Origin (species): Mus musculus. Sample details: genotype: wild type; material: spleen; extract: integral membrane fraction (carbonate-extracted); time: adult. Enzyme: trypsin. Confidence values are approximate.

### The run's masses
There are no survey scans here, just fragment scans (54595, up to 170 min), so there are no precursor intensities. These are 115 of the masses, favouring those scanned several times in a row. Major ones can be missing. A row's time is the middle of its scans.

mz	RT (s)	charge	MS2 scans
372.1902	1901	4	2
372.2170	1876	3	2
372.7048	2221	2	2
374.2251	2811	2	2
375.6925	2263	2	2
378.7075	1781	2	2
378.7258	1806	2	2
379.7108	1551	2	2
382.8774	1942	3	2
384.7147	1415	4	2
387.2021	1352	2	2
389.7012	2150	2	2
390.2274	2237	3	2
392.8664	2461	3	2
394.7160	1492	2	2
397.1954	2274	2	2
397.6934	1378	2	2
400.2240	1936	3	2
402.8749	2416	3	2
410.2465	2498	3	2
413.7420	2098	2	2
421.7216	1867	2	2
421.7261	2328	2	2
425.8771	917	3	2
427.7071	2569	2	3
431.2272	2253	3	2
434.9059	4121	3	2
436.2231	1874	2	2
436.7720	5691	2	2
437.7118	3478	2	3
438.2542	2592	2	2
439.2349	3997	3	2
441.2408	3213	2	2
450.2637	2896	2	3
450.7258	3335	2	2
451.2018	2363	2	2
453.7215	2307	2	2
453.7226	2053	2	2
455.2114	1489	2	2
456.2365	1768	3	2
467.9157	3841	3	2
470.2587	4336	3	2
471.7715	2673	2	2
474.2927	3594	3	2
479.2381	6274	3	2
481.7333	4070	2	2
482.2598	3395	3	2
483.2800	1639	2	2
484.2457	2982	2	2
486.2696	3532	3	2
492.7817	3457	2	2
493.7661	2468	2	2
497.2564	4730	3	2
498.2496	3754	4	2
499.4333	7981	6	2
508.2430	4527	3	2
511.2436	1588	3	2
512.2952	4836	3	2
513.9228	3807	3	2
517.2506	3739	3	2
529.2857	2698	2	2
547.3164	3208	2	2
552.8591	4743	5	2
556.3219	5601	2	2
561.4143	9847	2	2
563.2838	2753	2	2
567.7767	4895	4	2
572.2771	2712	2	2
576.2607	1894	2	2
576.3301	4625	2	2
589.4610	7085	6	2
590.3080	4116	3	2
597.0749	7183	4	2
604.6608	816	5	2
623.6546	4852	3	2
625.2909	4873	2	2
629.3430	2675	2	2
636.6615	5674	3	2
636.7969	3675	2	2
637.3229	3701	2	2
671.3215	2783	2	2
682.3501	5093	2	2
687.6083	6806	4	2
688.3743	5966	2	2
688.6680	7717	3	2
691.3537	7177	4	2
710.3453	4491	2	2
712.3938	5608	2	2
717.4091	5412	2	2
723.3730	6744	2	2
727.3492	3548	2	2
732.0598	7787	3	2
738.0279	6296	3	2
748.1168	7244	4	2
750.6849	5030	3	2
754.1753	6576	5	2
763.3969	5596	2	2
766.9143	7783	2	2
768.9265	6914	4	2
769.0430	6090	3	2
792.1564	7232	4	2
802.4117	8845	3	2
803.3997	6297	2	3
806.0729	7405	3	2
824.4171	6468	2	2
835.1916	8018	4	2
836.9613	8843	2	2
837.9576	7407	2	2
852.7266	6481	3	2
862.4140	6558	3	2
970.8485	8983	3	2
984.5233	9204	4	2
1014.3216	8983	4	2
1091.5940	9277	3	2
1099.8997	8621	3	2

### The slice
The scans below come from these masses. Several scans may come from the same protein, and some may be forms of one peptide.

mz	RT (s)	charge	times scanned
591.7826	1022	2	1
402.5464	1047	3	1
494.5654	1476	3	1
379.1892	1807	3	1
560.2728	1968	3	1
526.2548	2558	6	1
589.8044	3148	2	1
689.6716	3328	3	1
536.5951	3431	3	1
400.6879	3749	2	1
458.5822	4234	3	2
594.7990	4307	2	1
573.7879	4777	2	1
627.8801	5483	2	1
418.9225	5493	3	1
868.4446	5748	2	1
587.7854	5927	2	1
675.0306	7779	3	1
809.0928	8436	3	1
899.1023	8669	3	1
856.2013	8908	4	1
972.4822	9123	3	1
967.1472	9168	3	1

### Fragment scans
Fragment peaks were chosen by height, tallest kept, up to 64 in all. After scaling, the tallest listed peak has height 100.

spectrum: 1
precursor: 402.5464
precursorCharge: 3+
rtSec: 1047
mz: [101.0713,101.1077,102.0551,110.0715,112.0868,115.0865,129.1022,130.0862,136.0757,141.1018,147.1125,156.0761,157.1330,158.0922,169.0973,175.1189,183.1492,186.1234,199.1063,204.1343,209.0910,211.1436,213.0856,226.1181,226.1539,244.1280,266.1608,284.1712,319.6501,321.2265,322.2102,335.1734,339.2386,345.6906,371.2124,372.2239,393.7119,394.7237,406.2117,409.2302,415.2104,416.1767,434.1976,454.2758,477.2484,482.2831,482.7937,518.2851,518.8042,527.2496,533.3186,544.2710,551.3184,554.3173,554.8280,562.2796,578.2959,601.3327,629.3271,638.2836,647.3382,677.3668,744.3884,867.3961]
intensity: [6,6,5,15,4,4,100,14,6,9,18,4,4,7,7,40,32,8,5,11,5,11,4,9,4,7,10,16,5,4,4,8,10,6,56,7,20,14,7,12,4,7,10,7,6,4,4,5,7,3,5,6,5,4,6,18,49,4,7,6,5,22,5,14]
Ion assignments:
imm Q: 101.07
a1: 101.11
imm H: 110.07
y1-H2O: 129.10
y1-NH3: 130.09
y1: 147.11
b2: 226.15
y2-H2O: 266.16
y2: 284.17
y5-NH3^2: 319.65
b3-H2O: 321.23
b3-NH3: 322.21
b3: 339.24
y7^2: 434.20
y4: 527.25
b5: 551.32
y5-NH3: 638.28
y7: 867.40
Peptide matches:
1. KPLPDQQDHK 0.99

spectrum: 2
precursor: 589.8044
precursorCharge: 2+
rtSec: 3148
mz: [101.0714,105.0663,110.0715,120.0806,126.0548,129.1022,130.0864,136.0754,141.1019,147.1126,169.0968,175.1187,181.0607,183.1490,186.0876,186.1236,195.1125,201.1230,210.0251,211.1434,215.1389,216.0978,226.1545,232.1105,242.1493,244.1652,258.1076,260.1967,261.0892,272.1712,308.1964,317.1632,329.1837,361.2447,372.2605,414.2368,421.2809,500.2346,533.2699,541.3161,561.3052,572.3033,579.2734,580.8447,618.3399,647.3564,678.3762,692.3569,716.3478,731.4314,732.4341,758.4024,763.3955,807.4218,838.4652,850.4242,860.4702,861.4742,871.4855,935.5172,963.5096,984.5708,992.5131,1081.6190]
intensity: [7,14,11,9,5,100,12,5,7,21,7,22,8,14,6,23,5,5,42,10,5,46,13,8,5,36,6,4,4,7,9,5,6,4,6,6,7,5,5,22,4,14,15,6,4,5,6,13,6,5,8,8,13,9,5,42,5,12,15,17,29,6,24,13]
Ion assignments:
imm Q: 101.07
y1: 175.12
b2: 216.10
b3: 329.18
y5: 579.27
y6: 692.36
y7: 763.40
y8: 850.42
y9: 963.51
Peptide matches:
1. SQISALSSTER 0.99

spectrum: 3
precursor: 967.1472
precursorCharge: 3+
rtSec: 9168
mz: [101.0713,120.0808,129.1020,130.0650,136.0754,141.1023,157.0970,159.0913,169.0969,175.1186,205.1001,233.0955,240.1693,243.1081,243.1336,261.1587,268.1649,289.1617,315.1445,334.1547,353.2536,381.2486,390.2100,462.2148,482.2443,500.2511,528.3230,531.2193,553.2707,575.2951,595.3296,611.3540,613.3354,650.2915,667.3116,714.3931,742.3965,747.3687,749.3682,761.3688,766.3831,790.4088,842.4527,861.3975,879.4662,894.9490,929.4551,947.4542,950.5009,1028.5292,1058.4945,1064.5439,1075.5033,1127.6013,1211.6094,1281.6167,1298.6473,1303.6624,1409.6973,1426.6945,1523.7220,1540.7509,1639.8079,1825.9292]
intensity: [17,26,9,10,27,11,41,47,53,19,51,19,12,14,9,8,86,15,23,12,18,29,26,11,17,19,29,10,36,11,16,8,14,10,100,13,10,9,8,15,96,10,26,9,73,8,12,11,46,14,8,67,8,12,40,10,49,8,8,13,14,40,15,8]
Ion assignments:
imm Q: 101.07
imm F: 120.08
imm Y: 136.08
internal-PA-CO: 141.10
imm W: 159.09
internal-PA: 169.10
y1: 175.12
a2: 205.10
b2: 233.10
internal-NQ: 243.11
internal-IF: 261.16
internal-PAV: 268.16
y2: 289.16
internal-WQ: 315.14
internal-FW: 334.15
internal-PAVI: 381.25
y3: 390.21
internal-FWQ: 462.21
b5-H2O: 482.24
b5: 500.25
y4: 553.27
internal-IFWQ: 575.30
b6-H2O: 595.33
b6: 613.34
y5-NH3: 650.29
y5: 667.31
internal-PAVIFW: 714.39
b7-H2O: 742.40
y6: 766.38
y7: 879.47
y8: 950.50
y9: 1064.54
y10: 1211.61
y11-NH3: 1281.62
y11: 1298.65
y12-NH3: 1409.70
y12: 1426.69
y13-NH3: 1523.72
y13: 1540.75
y14: 1639.81
Peptide matches:
1. TMPAVIFWQWVNQSFNALVNYTNR 0.99

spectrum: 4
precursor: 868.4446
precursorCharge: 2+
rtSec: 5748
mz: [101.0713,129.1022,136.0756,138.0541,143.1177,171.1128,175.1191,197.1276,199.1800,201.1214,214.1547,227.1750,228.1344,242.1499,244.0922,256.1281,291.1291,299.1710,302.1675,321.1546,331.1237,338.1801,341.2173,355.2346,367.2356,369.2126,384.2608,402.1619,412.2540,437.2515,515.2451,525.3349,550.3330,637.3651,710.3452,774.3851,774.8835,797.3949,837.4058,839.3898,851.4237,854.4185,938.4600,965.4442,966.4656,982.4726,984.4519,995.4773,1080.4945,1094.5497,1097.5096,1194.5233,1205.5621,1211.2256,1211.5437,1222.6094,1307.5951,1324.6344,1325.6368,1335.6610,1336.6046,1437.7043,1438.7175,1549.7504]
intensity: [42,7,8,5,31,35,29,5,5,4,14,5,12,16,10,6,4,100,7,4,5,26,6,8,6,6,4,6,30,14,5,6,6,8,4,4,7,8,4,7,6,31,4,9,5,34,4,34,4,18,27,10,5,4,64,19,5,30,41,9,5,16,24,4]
Ion assignments:
imm Q: 101.07
imm Y: 136.08
a2: 143.12
b2: 171.11
y1: 175.12
internal-LL-CO: 199.18
internal-SL: 201.12
internal-QL-CO: 214.15
internal-LL: 227.18
internal-VQ: 228.13
internal-QL: 242.15
internal-DQ: 244.09
b3: 299.17
y2-NH3: 321.15
y2: 338.18
internal-VQL: 341.22
internal-QLL: 355.23
a4: 384.26
b4: 412.25
y3: 437.25
b5: 525.33
y4: 550.33
y5: 637.37
y12-H2O^2: 710.35
y13-H2O^2: 774.39
y13-NH3^2: 774.88
y6: 797.39
y7: 854.42
y8-NH3: 965.44
y8: 982.47
y9: 1097.51
y10-NH3: 1194.52
y10: 1211.54
y11-NH3: 1307.60
y11: 1324.63
y11 iso1: 1325.64
y12: 1437.70
y12 iso1: 1438.72
Peptide matches:
1. AVQLLNDQGC(+57.02)SLVYR 0.99

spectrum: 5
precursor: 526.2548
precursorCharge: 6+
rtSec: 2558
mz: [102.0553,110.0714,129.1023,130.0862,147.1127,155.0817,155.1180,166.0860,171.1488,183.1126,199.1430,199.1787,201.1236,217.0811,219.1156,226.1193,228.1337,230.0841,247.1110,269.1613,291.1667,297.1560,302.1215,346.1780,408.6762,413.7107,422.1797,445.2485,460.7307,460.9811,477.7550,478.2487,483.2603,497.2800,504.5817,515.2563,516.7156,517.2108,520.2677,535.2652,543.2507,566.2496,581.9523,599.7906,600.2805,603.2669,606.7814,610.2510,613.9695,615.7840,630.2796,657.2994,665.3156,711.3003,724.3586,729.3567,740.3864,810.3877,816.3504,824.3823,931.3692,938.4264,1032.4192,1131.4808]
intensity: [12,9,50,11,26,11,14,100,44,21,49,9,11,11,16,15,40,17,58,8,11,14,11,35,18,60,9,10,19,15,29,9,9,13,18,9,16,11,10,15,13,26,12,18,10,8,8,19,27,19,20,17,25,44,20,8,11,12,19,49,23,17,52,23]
Ion assignments: no assignments
Peptide matches: unassigned

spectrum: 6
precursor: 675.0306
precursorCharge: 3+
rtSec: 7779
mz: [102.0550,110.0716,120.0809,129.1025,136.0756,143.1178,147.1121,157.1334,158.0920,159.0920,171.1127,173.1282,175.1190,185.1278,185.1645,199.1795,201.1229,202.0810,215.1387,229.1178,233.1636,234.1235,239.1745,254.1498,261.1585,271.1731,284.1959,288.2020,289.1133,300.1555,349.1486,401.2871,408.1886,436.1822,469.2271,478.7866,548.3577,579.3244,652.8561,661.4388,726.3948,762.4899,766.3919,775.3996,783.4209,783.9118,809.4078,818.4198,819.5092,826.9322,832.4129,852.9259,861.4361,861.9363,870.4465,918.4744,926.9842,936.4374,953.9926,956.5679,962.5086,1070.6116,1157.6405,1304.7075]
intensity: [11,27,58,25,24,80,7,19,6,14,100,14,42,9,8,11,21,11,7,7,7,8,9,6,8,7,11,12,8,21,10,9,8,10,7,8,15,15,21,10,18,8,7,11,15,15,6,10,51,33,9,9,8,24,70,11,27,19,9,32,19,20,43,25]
Ion assignments:
imm H: 110.07
imm F: 120.08
a2: 143.12
internal-AL-CO: 157.13
y1-NH3: 158.09
b2: 171.11
internal-LS-CO: 173.13
y1: 175.12
internal-AL: 185.13
internal-LS: 201.12
internal-SN: 202.08
internal-TL: 215.14
internal-LF-CO: 233.16
internal-LF: 261.16
y2-NH3: 271.17
b3: 284.20
y2: 288.20
internal-SSN: 289.11
internal-SNF: 349.15
y3: 401.29
internal-SSNF: 436.18
y8^2: 478.79
y4: 548.36
y10^2: 579.32
y11^2: 652.86
y5: 661.44
y12^2: 726.39
y6: 762.49
y13^2: 783.42
y14-NH3^2: 818.42
y7: 819.51
y14^2: 826.93
y15-H2O^2: 861.44
y15-NH3^2: 861.94
y15^2: 870.45
y16-NH3^2: 918.47
y16^2: 926.98
b9-NH3: 936.44
y17-NH3^2: 953.99
y8: 956.57
y17^2: 962.51
y9: 1070.61
y10: 1157.64
y11: 1304.71
Peptide matches:
1. VALSSNFFSNHGTLFIIR 0.99

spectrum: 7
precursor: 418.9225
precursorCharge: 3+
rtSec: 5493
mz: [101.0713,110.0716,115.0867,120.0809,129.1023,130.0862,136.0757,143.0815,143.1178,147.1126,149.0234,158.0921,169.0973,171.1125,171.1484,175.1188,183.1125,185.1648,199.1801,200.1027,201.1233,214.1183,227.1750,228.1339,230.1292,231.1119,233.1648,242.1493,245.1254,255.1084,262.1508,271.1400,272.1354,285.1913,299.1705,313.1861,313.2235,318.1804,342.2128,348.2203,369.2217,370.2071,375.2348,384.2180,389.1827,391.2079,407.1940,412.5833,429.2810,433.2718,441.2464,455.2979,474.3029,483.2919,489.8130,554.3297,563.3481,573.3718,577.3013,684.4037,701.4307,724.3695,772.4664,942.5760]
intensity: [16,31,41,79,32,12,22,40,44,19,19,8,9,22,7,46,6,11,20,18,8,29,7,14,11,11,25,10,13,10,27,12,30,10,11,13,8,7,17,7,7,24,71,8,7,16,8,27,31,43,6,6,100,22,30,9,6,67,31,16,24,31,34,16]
Ion assignments:
imm Q: 101.07
a2: 115.09
b2: 143.08
internal-AV-CO: 143.12
y1-NH3: 158.09
internal-AV: 171.11
y1: 175.12
internal-IS-H2O: 183.11
internal-AQ: 200.10
internal-IS: 201.12
b3: 214.12
internal-QV: 228.13
internal-AAV: 242.15
y2-NH3: 245.13
y2: 262.15
a4: 285.19
internal-AQV: 299.17
b4: 313.19
y6-H2O^2: 342.21
b5: 370.21
y3: 375.23
a6: 455.30
y4: 474.30
b6: 483.29
b7: 554.33
y5: 573.37
y6-NH3: 684.40
y6: 701.43
y7: 772.47
y9: 942.58
Peptide matches:
1. AAAVGIAQVVISR 0.99

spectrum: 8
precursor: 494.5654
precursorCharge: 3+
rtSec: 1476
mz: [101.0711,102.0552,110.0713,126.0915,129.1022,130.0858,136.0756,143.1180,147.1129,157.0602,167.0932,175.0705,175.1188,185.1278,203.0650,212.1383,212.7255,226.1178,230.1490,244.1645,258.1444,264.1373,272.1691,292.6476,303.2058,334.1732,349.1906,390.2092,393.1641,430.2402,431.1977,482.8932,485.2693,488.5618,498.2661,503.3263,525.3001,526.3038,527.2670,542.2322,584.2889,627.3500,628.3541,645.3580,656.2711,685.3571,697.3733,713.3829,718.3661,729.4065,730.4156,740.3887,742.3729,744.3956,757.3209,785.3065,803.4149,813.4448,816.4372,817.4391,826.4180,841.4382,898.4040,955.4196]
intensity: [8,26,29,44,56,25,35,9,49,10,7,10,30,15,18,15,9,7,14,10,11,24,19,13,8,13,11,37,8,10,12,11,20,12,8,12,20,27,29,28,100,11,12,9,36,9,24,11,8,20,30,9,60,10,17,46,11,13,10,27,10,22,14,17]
Ion assignments:
imm Q: 101.07
imm E: 102.06
imm H: 110.07
y1: 175.12
y4^2: 264.14
y5^2: 292.65
y6^2: 349.19
y3: 390.21
b6^2: 393.16
precursor-H2O^3: 488.56
y4: 527.27
b4: 542.23
y5: 584.29
b5: 656.27
y6: 697.37
a6: 757.32
b6: 785.31
y7: 826.42
b7: 898.40
b8: 955.42
Peptide matches:
1. (+27.99)-DRNQNELGHSQR 0.60

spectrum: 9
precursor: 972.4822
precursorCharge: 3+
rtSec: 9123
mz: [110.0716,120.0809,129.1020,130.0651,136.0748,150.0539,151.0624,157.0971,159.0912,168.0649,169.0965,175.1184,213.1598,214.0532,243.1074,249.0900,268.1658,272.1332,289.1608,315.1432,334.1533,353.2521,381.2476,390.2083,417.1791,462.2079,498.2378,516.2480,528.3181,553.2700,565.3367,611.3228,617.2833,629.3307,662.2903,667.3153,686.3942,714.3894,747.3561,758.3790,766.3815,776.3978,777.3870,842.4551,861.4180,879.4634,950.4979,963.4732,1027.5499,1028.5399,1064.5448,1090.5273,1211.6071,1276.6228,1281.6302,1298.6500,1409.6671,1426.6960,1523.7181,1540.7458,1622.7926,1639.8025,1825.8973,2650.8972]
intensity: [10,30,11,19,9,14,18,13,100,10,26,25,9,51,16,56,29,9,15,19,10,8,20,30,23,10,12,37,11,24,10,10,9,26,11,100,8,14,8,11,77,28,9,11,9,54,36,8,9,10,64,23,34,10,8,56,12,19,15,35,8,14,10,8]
Relative to scan 3, this peptide measures about 16.01 Da heavier. Recurring here: scan 3's y7, y8, y9, y10, y11, y12, y13 and y14. Moved by the same mass: scan 3's b5 to 516.25, b6 to 629.33.
Ion assignments:
imm F: 120.08
imm Y: 136.07
imm W: 159.09
internal-PA: 169.10
y1: 175.12
internal-VI: 213.16
internal-NQ: 243.11
b2: 249.09
internal-PAV: 268.17
y2-NH3: 272.13
y2: 289.16
internal-WQ: 315.14
internal-FW: 334.15
internal-PAVI: 381.25
y3: 390.21
b4: 417.18
b5-H2O: 498.24
b5: 516.25
internal-PAVIF: 528.32
y4: 553.27
b6-CH4SO: 565.34
b6-H2O: 611.32
b6: 629.33
y5: 667.32
b7-H2O: 758.38
y6: 766.38
b7: 776.40
y7: 879.46
y8: 950.50
y9: 1064.54
b9: 1090.53
y10: 1211.61
b10: 1276.62
y11-NH3: 1281.63
y11: 1298.65
y12-NH3: 1409.67
y12: 1426.70
y13-NH3: 1523.72
y13: 1540.75
y14-NH3: 1622.79
y14: 1639.80
y15: 1825.90
Peptide matches:
1. TM(+15.99)PAVIFWQWVNQSFNALVNYTNR 0.99

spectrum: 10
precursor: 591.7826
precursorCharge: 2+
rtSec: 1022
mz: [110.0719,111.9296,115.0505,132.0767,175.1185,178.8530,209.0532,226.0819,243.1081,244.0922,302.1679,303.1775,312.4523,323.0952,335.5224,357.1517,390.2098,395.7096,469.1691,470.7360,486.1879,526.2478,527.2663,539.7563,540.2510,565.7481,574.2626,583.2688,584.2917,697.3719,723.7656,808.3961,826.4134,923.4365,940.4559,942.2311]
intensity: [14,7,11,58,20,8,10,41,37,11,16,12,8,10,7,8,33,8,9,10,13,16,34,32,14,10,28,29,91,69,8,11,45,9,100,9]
Ion assignments:
imm H: 110.07
y1: 175.12
b2-NH3: 226.08
b2: 243.11
internal-NE: 244.09
y2: 303.18
b3: 357.15
y3: 390.21
b4-NH3: 469.17
y8^2: 470.74
b4: 486.19
y9-NH3^2: 526.25
y4: 527.27
precursor-NH3^2: 583.27
y5: 584.29
y6: 697.37
y7-H2O: 808.40
y7: 826.41
y8-NH3: 923.44
y8: 940.46
Peptide matches:
1. NQNELGHSQR 0.99

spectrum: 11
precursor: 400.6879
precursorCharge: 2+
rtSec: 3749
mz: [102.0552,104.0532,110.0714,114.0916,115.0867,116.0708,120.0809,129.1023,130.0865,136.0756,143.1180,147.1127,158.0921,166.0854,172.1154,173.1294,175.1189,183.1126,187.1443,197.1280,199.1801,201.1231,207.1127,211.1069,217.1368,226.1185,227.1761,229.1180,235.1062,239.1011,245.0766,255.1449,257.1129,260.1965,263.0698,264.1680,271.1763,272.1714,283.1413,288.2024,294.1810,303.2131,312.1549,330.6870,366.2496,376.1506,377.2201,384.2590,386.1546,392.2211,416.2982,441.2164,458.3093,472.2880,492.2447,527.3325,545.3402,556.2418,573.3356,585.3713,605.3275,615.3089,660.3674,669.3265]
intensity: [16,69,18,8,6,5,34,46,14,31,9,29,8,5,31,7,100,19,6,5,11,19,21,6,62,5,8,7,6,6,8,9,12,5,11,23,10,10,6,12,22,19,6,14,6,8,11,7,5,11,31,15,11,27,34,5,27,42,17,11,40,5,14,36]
Ion assignments: no assignments
Peptide matches: no peptide assigned

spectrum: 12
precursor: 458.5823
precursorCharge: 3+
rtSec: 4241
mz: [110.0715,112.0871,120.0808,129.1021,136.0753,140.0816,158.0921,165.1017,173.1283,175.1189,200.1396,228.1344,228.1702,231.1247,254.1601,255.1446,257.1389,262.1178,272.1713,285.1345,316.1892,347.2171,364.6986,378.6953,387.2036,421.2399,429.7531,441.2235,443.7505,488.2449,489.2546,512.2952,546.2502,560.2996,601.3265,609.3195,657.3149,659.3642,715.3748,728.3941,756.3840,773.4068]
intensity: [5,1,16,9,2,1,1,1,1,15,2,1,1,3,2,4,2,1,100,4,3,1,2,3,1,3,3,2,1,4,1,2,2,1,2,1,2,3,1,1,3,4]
Ion assignments:
imm H: 110.07
imm R-NH3: 112.09
imm F: 120.08
y1-NH3: 158.09
y1: 175.12
internal-NI-CO: 200.14
internal-NI: 228.13
b2: 228.17
y2-H2O: 254.16
y2-NH3: 255.14
internal-HF-CO: 257.14
internal-FN: 262.12
y2: 272.17
internal-HF: 285.13
b3-H2O: 347.22
b6-NH3^2: 378.70
b7^2: 443.75
y4: 488.24
b4: 512.30
internal-KHFF: 560.30
y5: 601.33
b5: 659.36
y6: 715.37
b6-NH3: 756.38
b6: 773.41
Peptide matches:
1. VKHFFNITDPR 0.99

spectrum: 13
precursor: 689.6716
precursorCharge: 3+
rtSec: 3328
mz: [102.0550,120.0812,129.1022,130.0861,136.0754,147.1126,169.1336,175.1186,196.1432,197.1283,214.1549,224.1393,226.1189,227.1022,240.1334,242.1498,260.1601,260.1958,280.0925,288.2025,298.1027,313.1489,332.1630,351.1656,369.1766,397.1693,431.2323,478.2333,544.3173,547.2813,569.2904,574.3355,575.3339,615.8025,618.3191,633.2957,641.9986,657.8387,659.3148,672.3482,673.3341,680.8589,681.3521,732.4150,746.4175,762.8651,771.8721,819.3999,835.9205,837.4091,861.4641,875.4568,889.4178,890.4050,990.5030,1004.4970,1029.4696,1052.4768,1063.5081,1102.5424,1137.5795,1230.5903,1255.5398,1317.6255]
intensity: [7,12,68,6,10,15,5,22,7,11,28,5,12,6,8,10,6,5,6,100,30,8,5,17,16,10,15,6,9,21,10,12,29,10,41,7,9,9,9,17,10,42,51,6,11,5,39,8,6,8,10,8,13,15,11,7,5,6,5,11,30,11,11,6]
Ion assignments:
imm E: 102.06
y1: 175.12
b3-H2O: 280.09
y2: 288.20
b3: 298.10
internal-PQS: 313.15
a4: 369.18
b4: 397.17
y5: 547.28
y11^2: 615.80
y6: 618.32
y18^3: 642.00
y12^2: 659.31
y7: 746.42
y14-H2O^2: 762.87
y14^2: 771.87
b8-H2O: 819.40
y15^2: 835.92
b8: 837.41
y8: 875.46
b17^2: 890.41
y9: 1004.50
b10: 1063.51
y11: 1230.59
y12: 1317.63
Peptide matches:
1. (+27.99)-DGPVKPQSPEEEKAGSDLR 0.80

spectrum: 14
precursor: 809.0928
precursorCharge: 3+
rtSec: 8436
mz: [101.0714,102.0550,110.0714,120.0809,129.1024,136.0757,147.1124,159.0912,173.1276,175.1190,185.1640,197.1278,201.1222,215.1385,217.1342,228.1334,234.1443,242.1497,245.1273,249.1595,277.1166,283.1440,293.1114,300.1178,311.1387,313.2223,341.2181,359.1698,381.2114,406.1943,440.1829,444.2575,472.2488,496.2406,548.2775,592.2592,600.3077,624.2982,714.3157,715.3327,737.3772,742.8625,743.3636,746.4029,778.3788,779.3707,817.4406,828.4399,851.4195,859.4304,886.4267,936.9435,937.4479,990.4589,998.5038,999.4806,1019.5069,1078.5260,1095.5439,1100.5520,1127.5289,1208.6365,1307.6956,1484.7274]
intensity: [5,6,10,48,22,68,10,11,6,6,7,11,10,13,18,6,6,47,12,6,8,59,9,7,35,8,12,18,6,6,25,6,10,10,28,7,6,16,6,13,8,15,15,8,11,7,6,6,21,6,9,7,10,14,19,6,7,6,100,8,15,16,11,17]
Ion assignments:
a2: 101.07
imm E: 102.06
imm F: 120.08
y1-H2O: 129.10
imm Y: 136.08
y1: 147.11
y2-NH3: 201.12
internal-PF-CO: 217.13
internal-NI: 228.13
b3: 242.15
internal-PF: 245.13
internal-YE: 293.11
a4: 313.22
b4: 341.22
internal-PFN: 359.17
y3: 381.21
internal-YEL: 406.19
y4: 496.24
y9^2: 548.28
y5: 624.30
y6: 737.38
b7: 746.40
b8: 817.44
y7: 851.42
y8: 998.50
b10: 1019.51
y9-NH3: 1078.53
y9: 1095.54
b11-H2O: 1100.55
y10: 1208.64
y11: 1307.70
Peptide matches:
1. GALVYELADSVVIPFNIQDYAK 0.99

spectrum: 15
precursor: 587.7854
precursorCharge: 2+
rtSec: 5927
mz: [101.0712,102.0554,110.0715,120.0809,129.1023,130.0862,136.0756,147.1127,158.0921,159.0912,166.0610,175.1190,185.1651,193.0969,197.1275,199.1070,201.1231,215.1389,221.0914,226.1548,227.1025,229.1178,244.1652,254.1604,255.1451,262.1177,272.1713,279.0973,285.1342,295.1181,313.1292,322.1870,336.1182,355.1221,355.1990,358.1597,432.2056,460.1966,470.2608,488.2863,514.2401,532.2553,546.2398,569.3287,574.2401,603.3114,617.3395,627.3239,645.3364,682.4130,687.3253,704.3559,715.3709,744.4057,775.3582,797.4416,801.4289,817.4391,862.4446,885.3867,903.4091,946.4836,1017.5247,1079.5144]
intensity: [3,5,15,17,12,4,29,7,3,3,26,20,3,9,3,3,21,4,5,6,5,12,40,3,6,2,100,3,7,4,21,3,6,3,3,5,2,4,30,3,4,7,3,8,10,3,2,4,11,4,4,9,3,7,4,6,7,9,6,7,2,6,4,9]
Relative to scan 12, this peptide measures about 199.17 Da lighter. Recurring here: scan 12's y1, y2 and y6. Moved by the same mass: that scan's b4 to 313.13 (b2 here), b5 to 460.20 (b3 here), b6 to 574.24 (b4 here).
Ion assignments:
imm H: 110.07
imm F: 120.08
y1-NH3: 158.09
b1: 166.06
y1: 175.12
internal-IT-H2O: 197.13
internal-IT: 215.14
y2-H2O: 254.16
y2-NH3: 255.15
internal-FN: 262.12
y2: 272.17
a2: 285.13
b2-H2O: 295.12
b2: 313.13
a3: 432.21
b3: 460.20
b4: 574.24
b5: 687.33
y6: 715.37
y7: 862.44
b7-H2O: 885.39
Peptide matches:
1. (+27.99)-HFFNITDPR 0.85

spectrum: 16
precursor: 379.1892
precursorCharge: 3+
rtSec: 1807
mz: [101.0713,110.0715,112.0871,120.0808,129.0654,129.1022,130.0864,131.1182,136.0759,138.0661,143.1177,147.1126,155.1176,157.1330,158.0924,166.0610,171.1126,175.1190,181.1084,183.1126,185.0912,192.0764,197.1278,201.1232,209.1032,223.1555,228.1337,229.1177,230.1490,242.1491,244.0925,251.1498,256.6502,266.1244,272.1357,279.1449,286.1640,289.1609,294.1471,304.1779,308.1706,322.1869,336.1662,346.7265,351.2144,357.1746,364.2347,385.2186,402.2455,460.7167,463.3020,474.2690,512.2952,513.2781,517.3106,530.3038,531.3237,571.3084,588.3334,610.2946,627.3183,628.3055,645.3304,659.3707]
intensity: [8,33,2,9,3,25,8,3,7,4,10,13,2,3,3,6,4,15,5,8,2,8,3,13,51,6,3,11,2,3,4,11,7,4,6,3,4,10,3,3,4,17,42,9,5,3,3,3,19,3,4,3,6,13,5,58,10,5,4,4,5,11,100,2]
Ion assignments:
imm H: 110.07
imm F: 120.08
y1-H2O: 129.10
y1-NH3: 130.09
imm Y: 136.08
y1: 147.11
b6-H2O^2: 336.17
y7^2: 460.72
Peptide matches:
1. KSPDNFHYK 0.85

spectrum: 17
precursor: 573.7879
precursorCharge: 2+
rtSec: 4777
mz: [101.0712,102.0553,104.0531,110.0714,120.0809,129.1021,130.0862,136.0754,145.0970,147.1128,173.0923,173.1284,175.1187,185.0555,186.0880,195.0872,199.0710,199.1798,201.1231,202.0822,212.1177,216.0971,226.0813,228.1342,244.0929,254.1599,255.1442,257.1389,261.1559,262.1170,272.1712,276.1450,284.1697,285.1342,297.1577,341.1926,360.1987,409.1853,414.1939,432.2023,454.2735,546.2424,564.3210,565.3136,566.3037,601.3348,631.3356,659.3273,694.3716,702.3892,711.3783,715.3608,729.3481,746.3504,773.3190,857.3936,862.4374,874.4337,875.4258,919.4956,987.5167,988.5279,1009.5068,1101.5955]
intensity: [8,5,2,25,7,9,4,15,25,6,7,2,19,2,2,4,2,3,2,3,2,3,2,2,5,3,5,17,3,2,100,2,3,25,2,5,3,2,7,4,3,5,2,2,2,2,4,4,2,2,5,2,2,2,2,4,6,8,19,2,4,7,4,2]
Against scan 15, this peptide measures about 27.99 Da lighter. The peaks in common include that scan's y1, y2 and y7. Moved by the same mass: that scan's b2 to 285.13, b3 to 432.20, b4 to 546.24, b5 to 659.33.
Ion assignments:
imm H: 110.07
imm F: 120.08
y1: 175.12
internal-NI: 228.13
y2-H2O: 254.16
y2-NH3: 255.14
a2: 257.14
internal-FN: 262.12
y2: 272.17
b2: 285.13
internal-FFN: 409.19
b3-H2O: 414.19
b3: 432.20
b4: 546.24
y5: 601.33
a5: 631.34
b5: 659.33
b7-H2O: 857.39
y7: 862.44
y8: 1009.51
Peptide matches:
1. HFFNITDPR 0.99

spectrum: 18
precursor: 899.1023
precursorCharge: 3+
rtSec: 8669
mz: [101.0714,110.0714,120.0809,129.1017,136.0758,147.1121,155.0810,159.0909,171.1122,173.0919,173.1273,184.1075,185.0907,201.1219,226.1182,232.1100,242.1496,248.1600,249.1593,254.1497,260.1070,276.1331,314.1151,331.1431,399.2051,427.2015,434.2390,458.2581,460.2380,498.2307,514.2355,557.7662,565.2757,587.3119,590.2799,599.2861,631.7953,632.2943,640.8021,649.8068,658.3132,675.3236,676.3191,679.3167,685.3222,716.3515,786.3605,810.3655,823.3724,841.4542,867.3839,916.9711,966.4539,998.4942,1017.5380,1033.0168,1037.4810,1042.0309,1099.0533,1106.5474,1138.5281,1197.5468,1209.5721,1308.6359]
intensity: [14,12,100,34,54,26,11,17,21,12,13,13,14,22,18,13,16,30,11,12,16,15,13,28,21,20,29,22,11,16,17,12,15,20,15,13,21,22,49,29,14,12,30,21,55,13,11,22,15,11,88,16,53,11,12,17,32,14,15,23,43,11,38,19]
Ion assignments:
a1: 101.07
imm F: 120.08
y1-H2O: 129.10
imm Y: 136.08
y1: 147.11
internal-TA-H2O: 155.08
imm W: 159.09
internal-AV: 171.11
internal-TA: 173.09
internal-LS-CO: 173.13
internal-LS: 201.12
a2: 232.11
internal-AVA: 242.15
y2: 248.16
b2: 260.11
b3-NH3: 314.12
b3: 331.14
b4-NH3: 427.20
y3: 434.24
b5-NH3: 514.24
y4: 565.28
b6-H2O: 676.32
y5: 679.32
y6: 810.37
b7-H2O: 823.37
y7: 867.38
y8: 966.45
y9: 1037.48
y10: 1138.53
b11-H2O: 1197.55
y11: 1209.57
y12: 1308.64
Peptide matches:
1. QMALSYFTATTTAVATAVGMNMWTK 0.99

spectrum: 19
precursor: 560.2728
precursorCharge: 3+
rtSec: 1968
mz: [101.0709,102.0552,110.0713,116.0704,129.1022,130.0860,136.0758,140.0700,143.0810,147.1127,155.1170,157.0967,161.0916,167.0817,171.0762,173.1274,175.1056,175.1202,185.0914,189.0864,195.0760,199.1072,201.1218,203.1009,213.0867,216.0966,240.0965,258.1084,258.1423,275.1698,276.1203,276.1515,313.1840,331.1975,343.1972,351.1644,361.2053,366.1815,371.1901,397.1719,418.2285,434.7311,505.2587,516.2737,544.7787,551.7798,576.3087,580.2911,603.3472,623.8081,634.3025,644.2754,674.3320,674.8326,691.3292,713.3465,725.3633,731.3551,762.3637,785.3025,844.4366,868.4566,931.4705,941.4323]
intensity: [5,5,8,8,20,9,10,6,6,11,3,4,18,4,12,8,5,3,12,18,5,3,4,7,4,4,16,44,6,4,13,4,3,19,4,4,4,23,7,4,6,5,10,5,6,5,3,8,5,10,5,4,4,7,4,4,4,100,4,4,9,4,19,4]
Ion assignments:
imm Q: 101.07
a1: 102.06
imm H: 110.07
y1-H2O: 129.10
y1-NH3: 130.09
imm Y: 136.08
y1: 147.11
a2: 203.10
b2-H2O: 213.09
y2-NH3: 258.14
y2: 275.17
y7^2: 434.73
y8^2: 516.27
y9^2: 544.78
y10^2: 580.29
y5: 603.35
y11^2: 623.81
y12^2: 674.33
y7: 868.46
Peptide matches:
1. ETTTSAGYHQSIQQK 0.99

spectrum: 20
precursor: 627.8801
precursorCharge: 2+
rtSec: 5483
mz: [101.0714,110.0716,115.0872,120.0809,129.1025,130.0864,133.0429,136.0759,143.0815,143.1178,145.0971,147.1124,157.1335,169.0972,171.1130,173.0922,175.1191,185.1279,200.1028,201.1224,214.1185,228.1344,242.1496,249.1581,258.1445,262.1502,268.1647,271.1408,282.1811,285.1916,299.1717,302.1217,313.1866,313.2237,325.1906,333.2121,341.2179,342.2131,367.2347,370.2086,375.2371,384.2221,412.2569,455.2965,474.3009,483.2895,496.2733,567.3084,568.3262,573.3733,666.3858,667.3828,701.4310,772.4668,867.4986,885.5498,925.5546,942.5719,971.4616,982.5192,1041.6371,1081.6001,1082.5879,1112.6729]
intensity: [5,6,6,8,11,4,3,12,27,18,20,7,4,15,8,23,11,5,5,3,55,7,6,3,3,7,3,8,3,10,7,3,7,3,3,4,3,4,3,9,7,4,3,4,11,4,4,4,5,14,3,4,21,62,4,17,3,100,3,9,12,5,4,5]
The same neutral mass as scan 7, in a different charge state and at about the same time. The peaks in common include that scan's y1, y2, y3, y4, y5, y6, y7 and y9.
Ion assignments:
imm Q: 101.07
a2: 115.09
b2: 143.08
internal-AV-CO: 143.12
internal-IA-CO: 157.13
internal-AV: 171.11
y1: 175.12
internal-IA: 185.13
internal-AQ: 200.10
internal-IS: 201.12
b3: 214.12
internal-QV: 228.13
internal-AAV: 242.15
y2: 262.15
a4: 285.19
internal-AQV: 299.17
b4: 313.19
internal-AVGI: 341.22
y6-H2O^2: 342.21
b5: 370.21
y3: 375.24
internal-IAQV: 412.26
a6: 455.30
y4: 474.30
b6: 483.29
y5: 573.37
y6: 701.43
y7: 772.47
y8: 885.55
y9-NH3: 925.55
y9: 942.57
y10: 1041.64
y11: 1112.67
Peptide matches:
1. AAAVGIAQVVISR 0.99

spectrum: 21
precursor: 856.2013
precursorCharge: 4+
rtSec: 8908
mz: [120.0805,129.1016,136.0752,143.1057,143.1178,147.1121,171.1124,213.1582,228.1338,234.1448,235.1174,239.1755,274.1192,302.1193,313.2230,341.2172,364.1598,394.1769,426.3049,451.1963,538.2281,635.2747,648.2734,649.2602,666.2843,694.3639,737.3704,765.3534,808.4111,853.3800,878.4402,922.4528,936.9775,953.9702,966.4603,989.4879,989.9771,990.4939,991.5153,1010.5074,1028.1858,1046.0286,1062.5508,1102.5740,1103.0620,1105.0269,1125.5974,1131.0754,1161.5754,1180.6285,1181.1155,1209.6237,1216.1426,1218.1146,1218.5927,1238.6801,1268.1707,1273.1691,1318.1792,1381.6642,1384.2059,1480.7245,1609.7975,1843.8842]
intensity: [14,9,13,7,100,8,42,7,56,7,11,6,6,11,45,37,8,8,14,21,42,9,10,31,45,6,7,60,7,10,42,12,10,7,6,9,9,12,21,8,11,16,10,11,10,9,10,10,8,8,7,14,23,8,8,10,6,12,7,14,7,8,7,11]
Ion assignments:
imm F: 120.08
y1-H2O: 129.10
a2: 143.12
y1: 147.11
b2: 171.11
internal-VL: 213.16
b3: 228.13
y2: 234.14
internal-PH: 235.12
a4: 313.22
b4: 341.22
internal-PHE: 364.16
y3: 394.18
y4: 451.20
y5: 538.23
internal-PHEVGD: 635.27
y6-H2O: 648.27
y6-NH3: 649.26
y6: 666.28
y7: 765.35
y8: 878.44
y17^2: 922.45
y9: 991.52
y10: 1062.55
y20^2: 1105.03
y21^2: 1161.58
b22^2: 1180.63
y11: 1209.62
b23^2: 1216.14
y22^2: 1218.11
y24^2: 1318.18
y13: 1381.66
y14: 1480.72
y15: 1609.80
y17: 1843.88
Peptide matches:
1. GLGILTTMTVLLHEVPHEVGDFAILVQSGC(+57.02)SK 0.99

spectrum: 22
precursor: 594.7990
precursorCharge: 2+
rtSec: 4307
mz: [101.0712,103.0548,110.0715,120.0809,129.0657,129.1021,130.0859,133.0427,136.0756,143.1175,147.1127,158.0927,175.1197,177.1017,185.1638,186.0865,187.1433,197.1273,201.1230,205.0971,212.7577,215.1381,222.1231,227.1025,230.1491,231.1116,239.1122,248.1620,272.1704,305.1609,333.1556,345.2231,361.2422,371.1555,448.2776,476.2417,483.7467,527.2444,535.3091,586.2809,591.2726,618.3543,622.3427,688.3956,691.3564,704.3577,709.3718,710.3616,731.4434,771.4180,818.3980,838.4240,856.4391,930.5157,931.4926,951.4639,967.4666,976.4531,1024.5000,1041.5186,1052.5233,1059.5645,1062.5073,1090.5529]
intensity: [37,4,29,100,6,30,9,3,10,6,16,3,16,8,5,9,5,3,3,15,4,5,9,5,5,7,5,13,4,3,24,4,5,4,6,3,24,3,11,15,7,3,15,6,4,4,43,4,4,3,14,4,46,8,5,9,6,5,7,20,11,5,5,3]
Ion assignments:
imm Q: 101.07
imm F: 120.08
y1-H2O: 129.10
y1-NH3: 130.09
y1: 147.11
internal-GQ-CO: 158.09
a2: 177.10
internal-GQ: 186.09
internal-LT-CO: 187.14
internal-LT-H2O: 197.13
internal-SL: 201.12
b2: 205.10
internal-LT: 215.14
y2-H2O: 230.15
y2: 248.16
a3: 305.16
b3: 333.16
y3: 361.24
y4: 448.28
y9-H2O^2: 483.75
y5: 535.31
precursor-NH3^2: 586.28
y6: 622.34
y7-H2O: 691.36
y7: 709.37
y8-H2O: 838.42
y8: 856.44
y9-NH3: 967.47
y10-NH3: 1024.50
y10: 1041.52
Peptide matches:
1. FGQFSSSSLTK 0.99

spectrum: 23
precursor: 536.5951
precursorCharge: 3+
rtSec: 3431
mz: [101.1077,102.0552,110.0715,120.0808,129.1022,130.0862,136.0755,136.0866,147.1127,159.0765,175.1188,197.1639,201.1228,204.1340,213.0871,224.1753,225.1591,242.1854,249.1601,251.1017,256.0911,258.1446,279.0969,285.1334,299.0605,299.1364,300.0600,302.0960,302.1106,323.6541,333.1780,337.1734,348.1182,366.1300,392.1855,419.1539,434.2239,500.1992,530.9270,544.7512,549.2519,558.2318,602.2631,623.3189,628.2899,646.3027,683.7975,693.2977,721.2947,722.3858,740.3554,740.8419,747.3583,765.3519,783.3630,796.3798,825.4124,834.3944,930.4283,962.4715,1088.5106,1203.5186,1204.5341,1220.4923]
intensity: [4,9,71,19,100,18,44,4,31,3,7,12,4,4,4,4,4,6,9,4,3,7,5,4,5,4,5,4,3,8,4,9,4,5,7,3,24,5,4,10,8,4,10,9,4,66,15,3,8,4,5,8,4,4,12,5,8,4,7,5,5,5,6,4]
Ion assignments:
a1: 101.11
imm E: 102.06
imm H: 110.07
imm F: 120.08
y1-H2O: 129.10
y1-NH3: 130.09
imm Y: 136.08
y1: 147.11
internal-SA: 159.08
internal-PD: 213.09
b2-H2O: 224.18
b2-NH3: 225.16
b2: 242.19
internal-YD-CO: 251.10
y2-H2O: 258.14
internal-YD: 279.10
internal-FH: 285.13
y6^2: 323.65
y3: 333.18
internal-YDS-H2O: 348.12
internal-YDS: 366.13
y7^2: 392.19
y4: 434.22
internal-PDTGE: 500.20
y10^2: 544.75
y5: 549.25
y11^2: 602.26
y6-H2O: 628.29
y6: 646.30
y12^2: 683.80
y7-H2O: 765.35
y7: 783.36
b7: 825.41
y8: 930.43
b8: 962.47
y10: 1088.51
y11: 1203.52
Peptide matches:
1. KLYDSAFHPDTGEK 0.99

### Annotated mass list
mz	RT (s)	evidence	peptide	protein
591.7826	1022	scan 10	NQNELGHSQR	Sfxn2
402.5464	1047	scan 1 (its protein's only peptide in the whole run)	KPLPDQQDHK	Lpxn (rests on one peptide)
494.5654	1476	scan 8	(+27.99)-DRNQNELGHSQR (uncertain)	Sfxn2, if the peptide is right
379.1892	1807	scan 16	KSPDNFHYK	Art2b
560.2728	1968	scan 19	ETTTSAGYHQSIQQK	Naalad2
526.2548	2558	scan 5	unknown	-
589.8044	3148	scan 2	SQISALSSTER	Maco1
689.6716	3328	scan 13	(+27.99)-DGPVKPQSPEEEKAGSDLR (uncertain)	Slc39a7, if the peptide is right
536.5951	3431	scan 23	KLYDSAFHPDTGEK	Sfxn2
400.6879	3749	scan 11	unknown	-
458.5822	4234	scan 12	VKHFFNITDPR	Sfxn2
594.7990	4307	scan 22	FGQFSSSSLTK	Art2b
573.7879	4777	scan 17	HFFNITDPR	Sfxn2
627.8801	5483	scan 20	AAAVGIAQVVISR	Sfxn2
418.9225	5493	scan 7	AAAVGIAQVVISR	Sfxn2
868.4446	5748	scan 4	AVQLLNDQGC(+57.02)SLVYR	Art2b
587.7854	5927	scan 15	(+27.99)-HFFNITDPR	Sfxn2
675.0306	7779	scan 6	VALSSNFFSNHGTLFIIR	Art2b
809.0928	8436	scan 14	GALVYELADSVVIPFNIQDYAK	Naalad2
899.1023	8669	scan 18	QMALSYFTATTTAVATAVGMNMWTK	Sfxn2
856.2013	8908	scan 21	GLGILTTMTVLLHEVPHEVGDFAILVQSGC(+57.02)SK	Slc39a7
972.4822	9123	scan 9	TM(+15.99)PAVIFWQWVNQSFNALVNYTNR	Sfxn2
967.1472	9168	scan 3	TMPAVIFWQWVNQSFNALVNYTNR	Sfxn2

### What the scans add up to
- Scans 3, 7, 9, 10, 12, 15, 17, 18, 20 and 23: 7 peptides of Sideroflexin-2 (Sfxn2, Q925N2). These scans cover residues 24-34, 72-85, 112-135, 145-169 and 210-232 of its 322 residues. Scan 8 may belong here too.
- Scans 4, 6, 16 and 22: 4 peptides of T-cell ecto-ADP-ribosyltransferase 2 (Art2b, O35975). These scans cover residues 115-123, 132-146, 162-172 and 174-191 of its 289 residues.
- Scans 14 and 19: 2 peptides of N-acetylated-alpha-linked acidic dipeptidase 2 (Naalad2, Q9CZR2). These scans cover residues 36-50 and 571-592 of its 740 residues.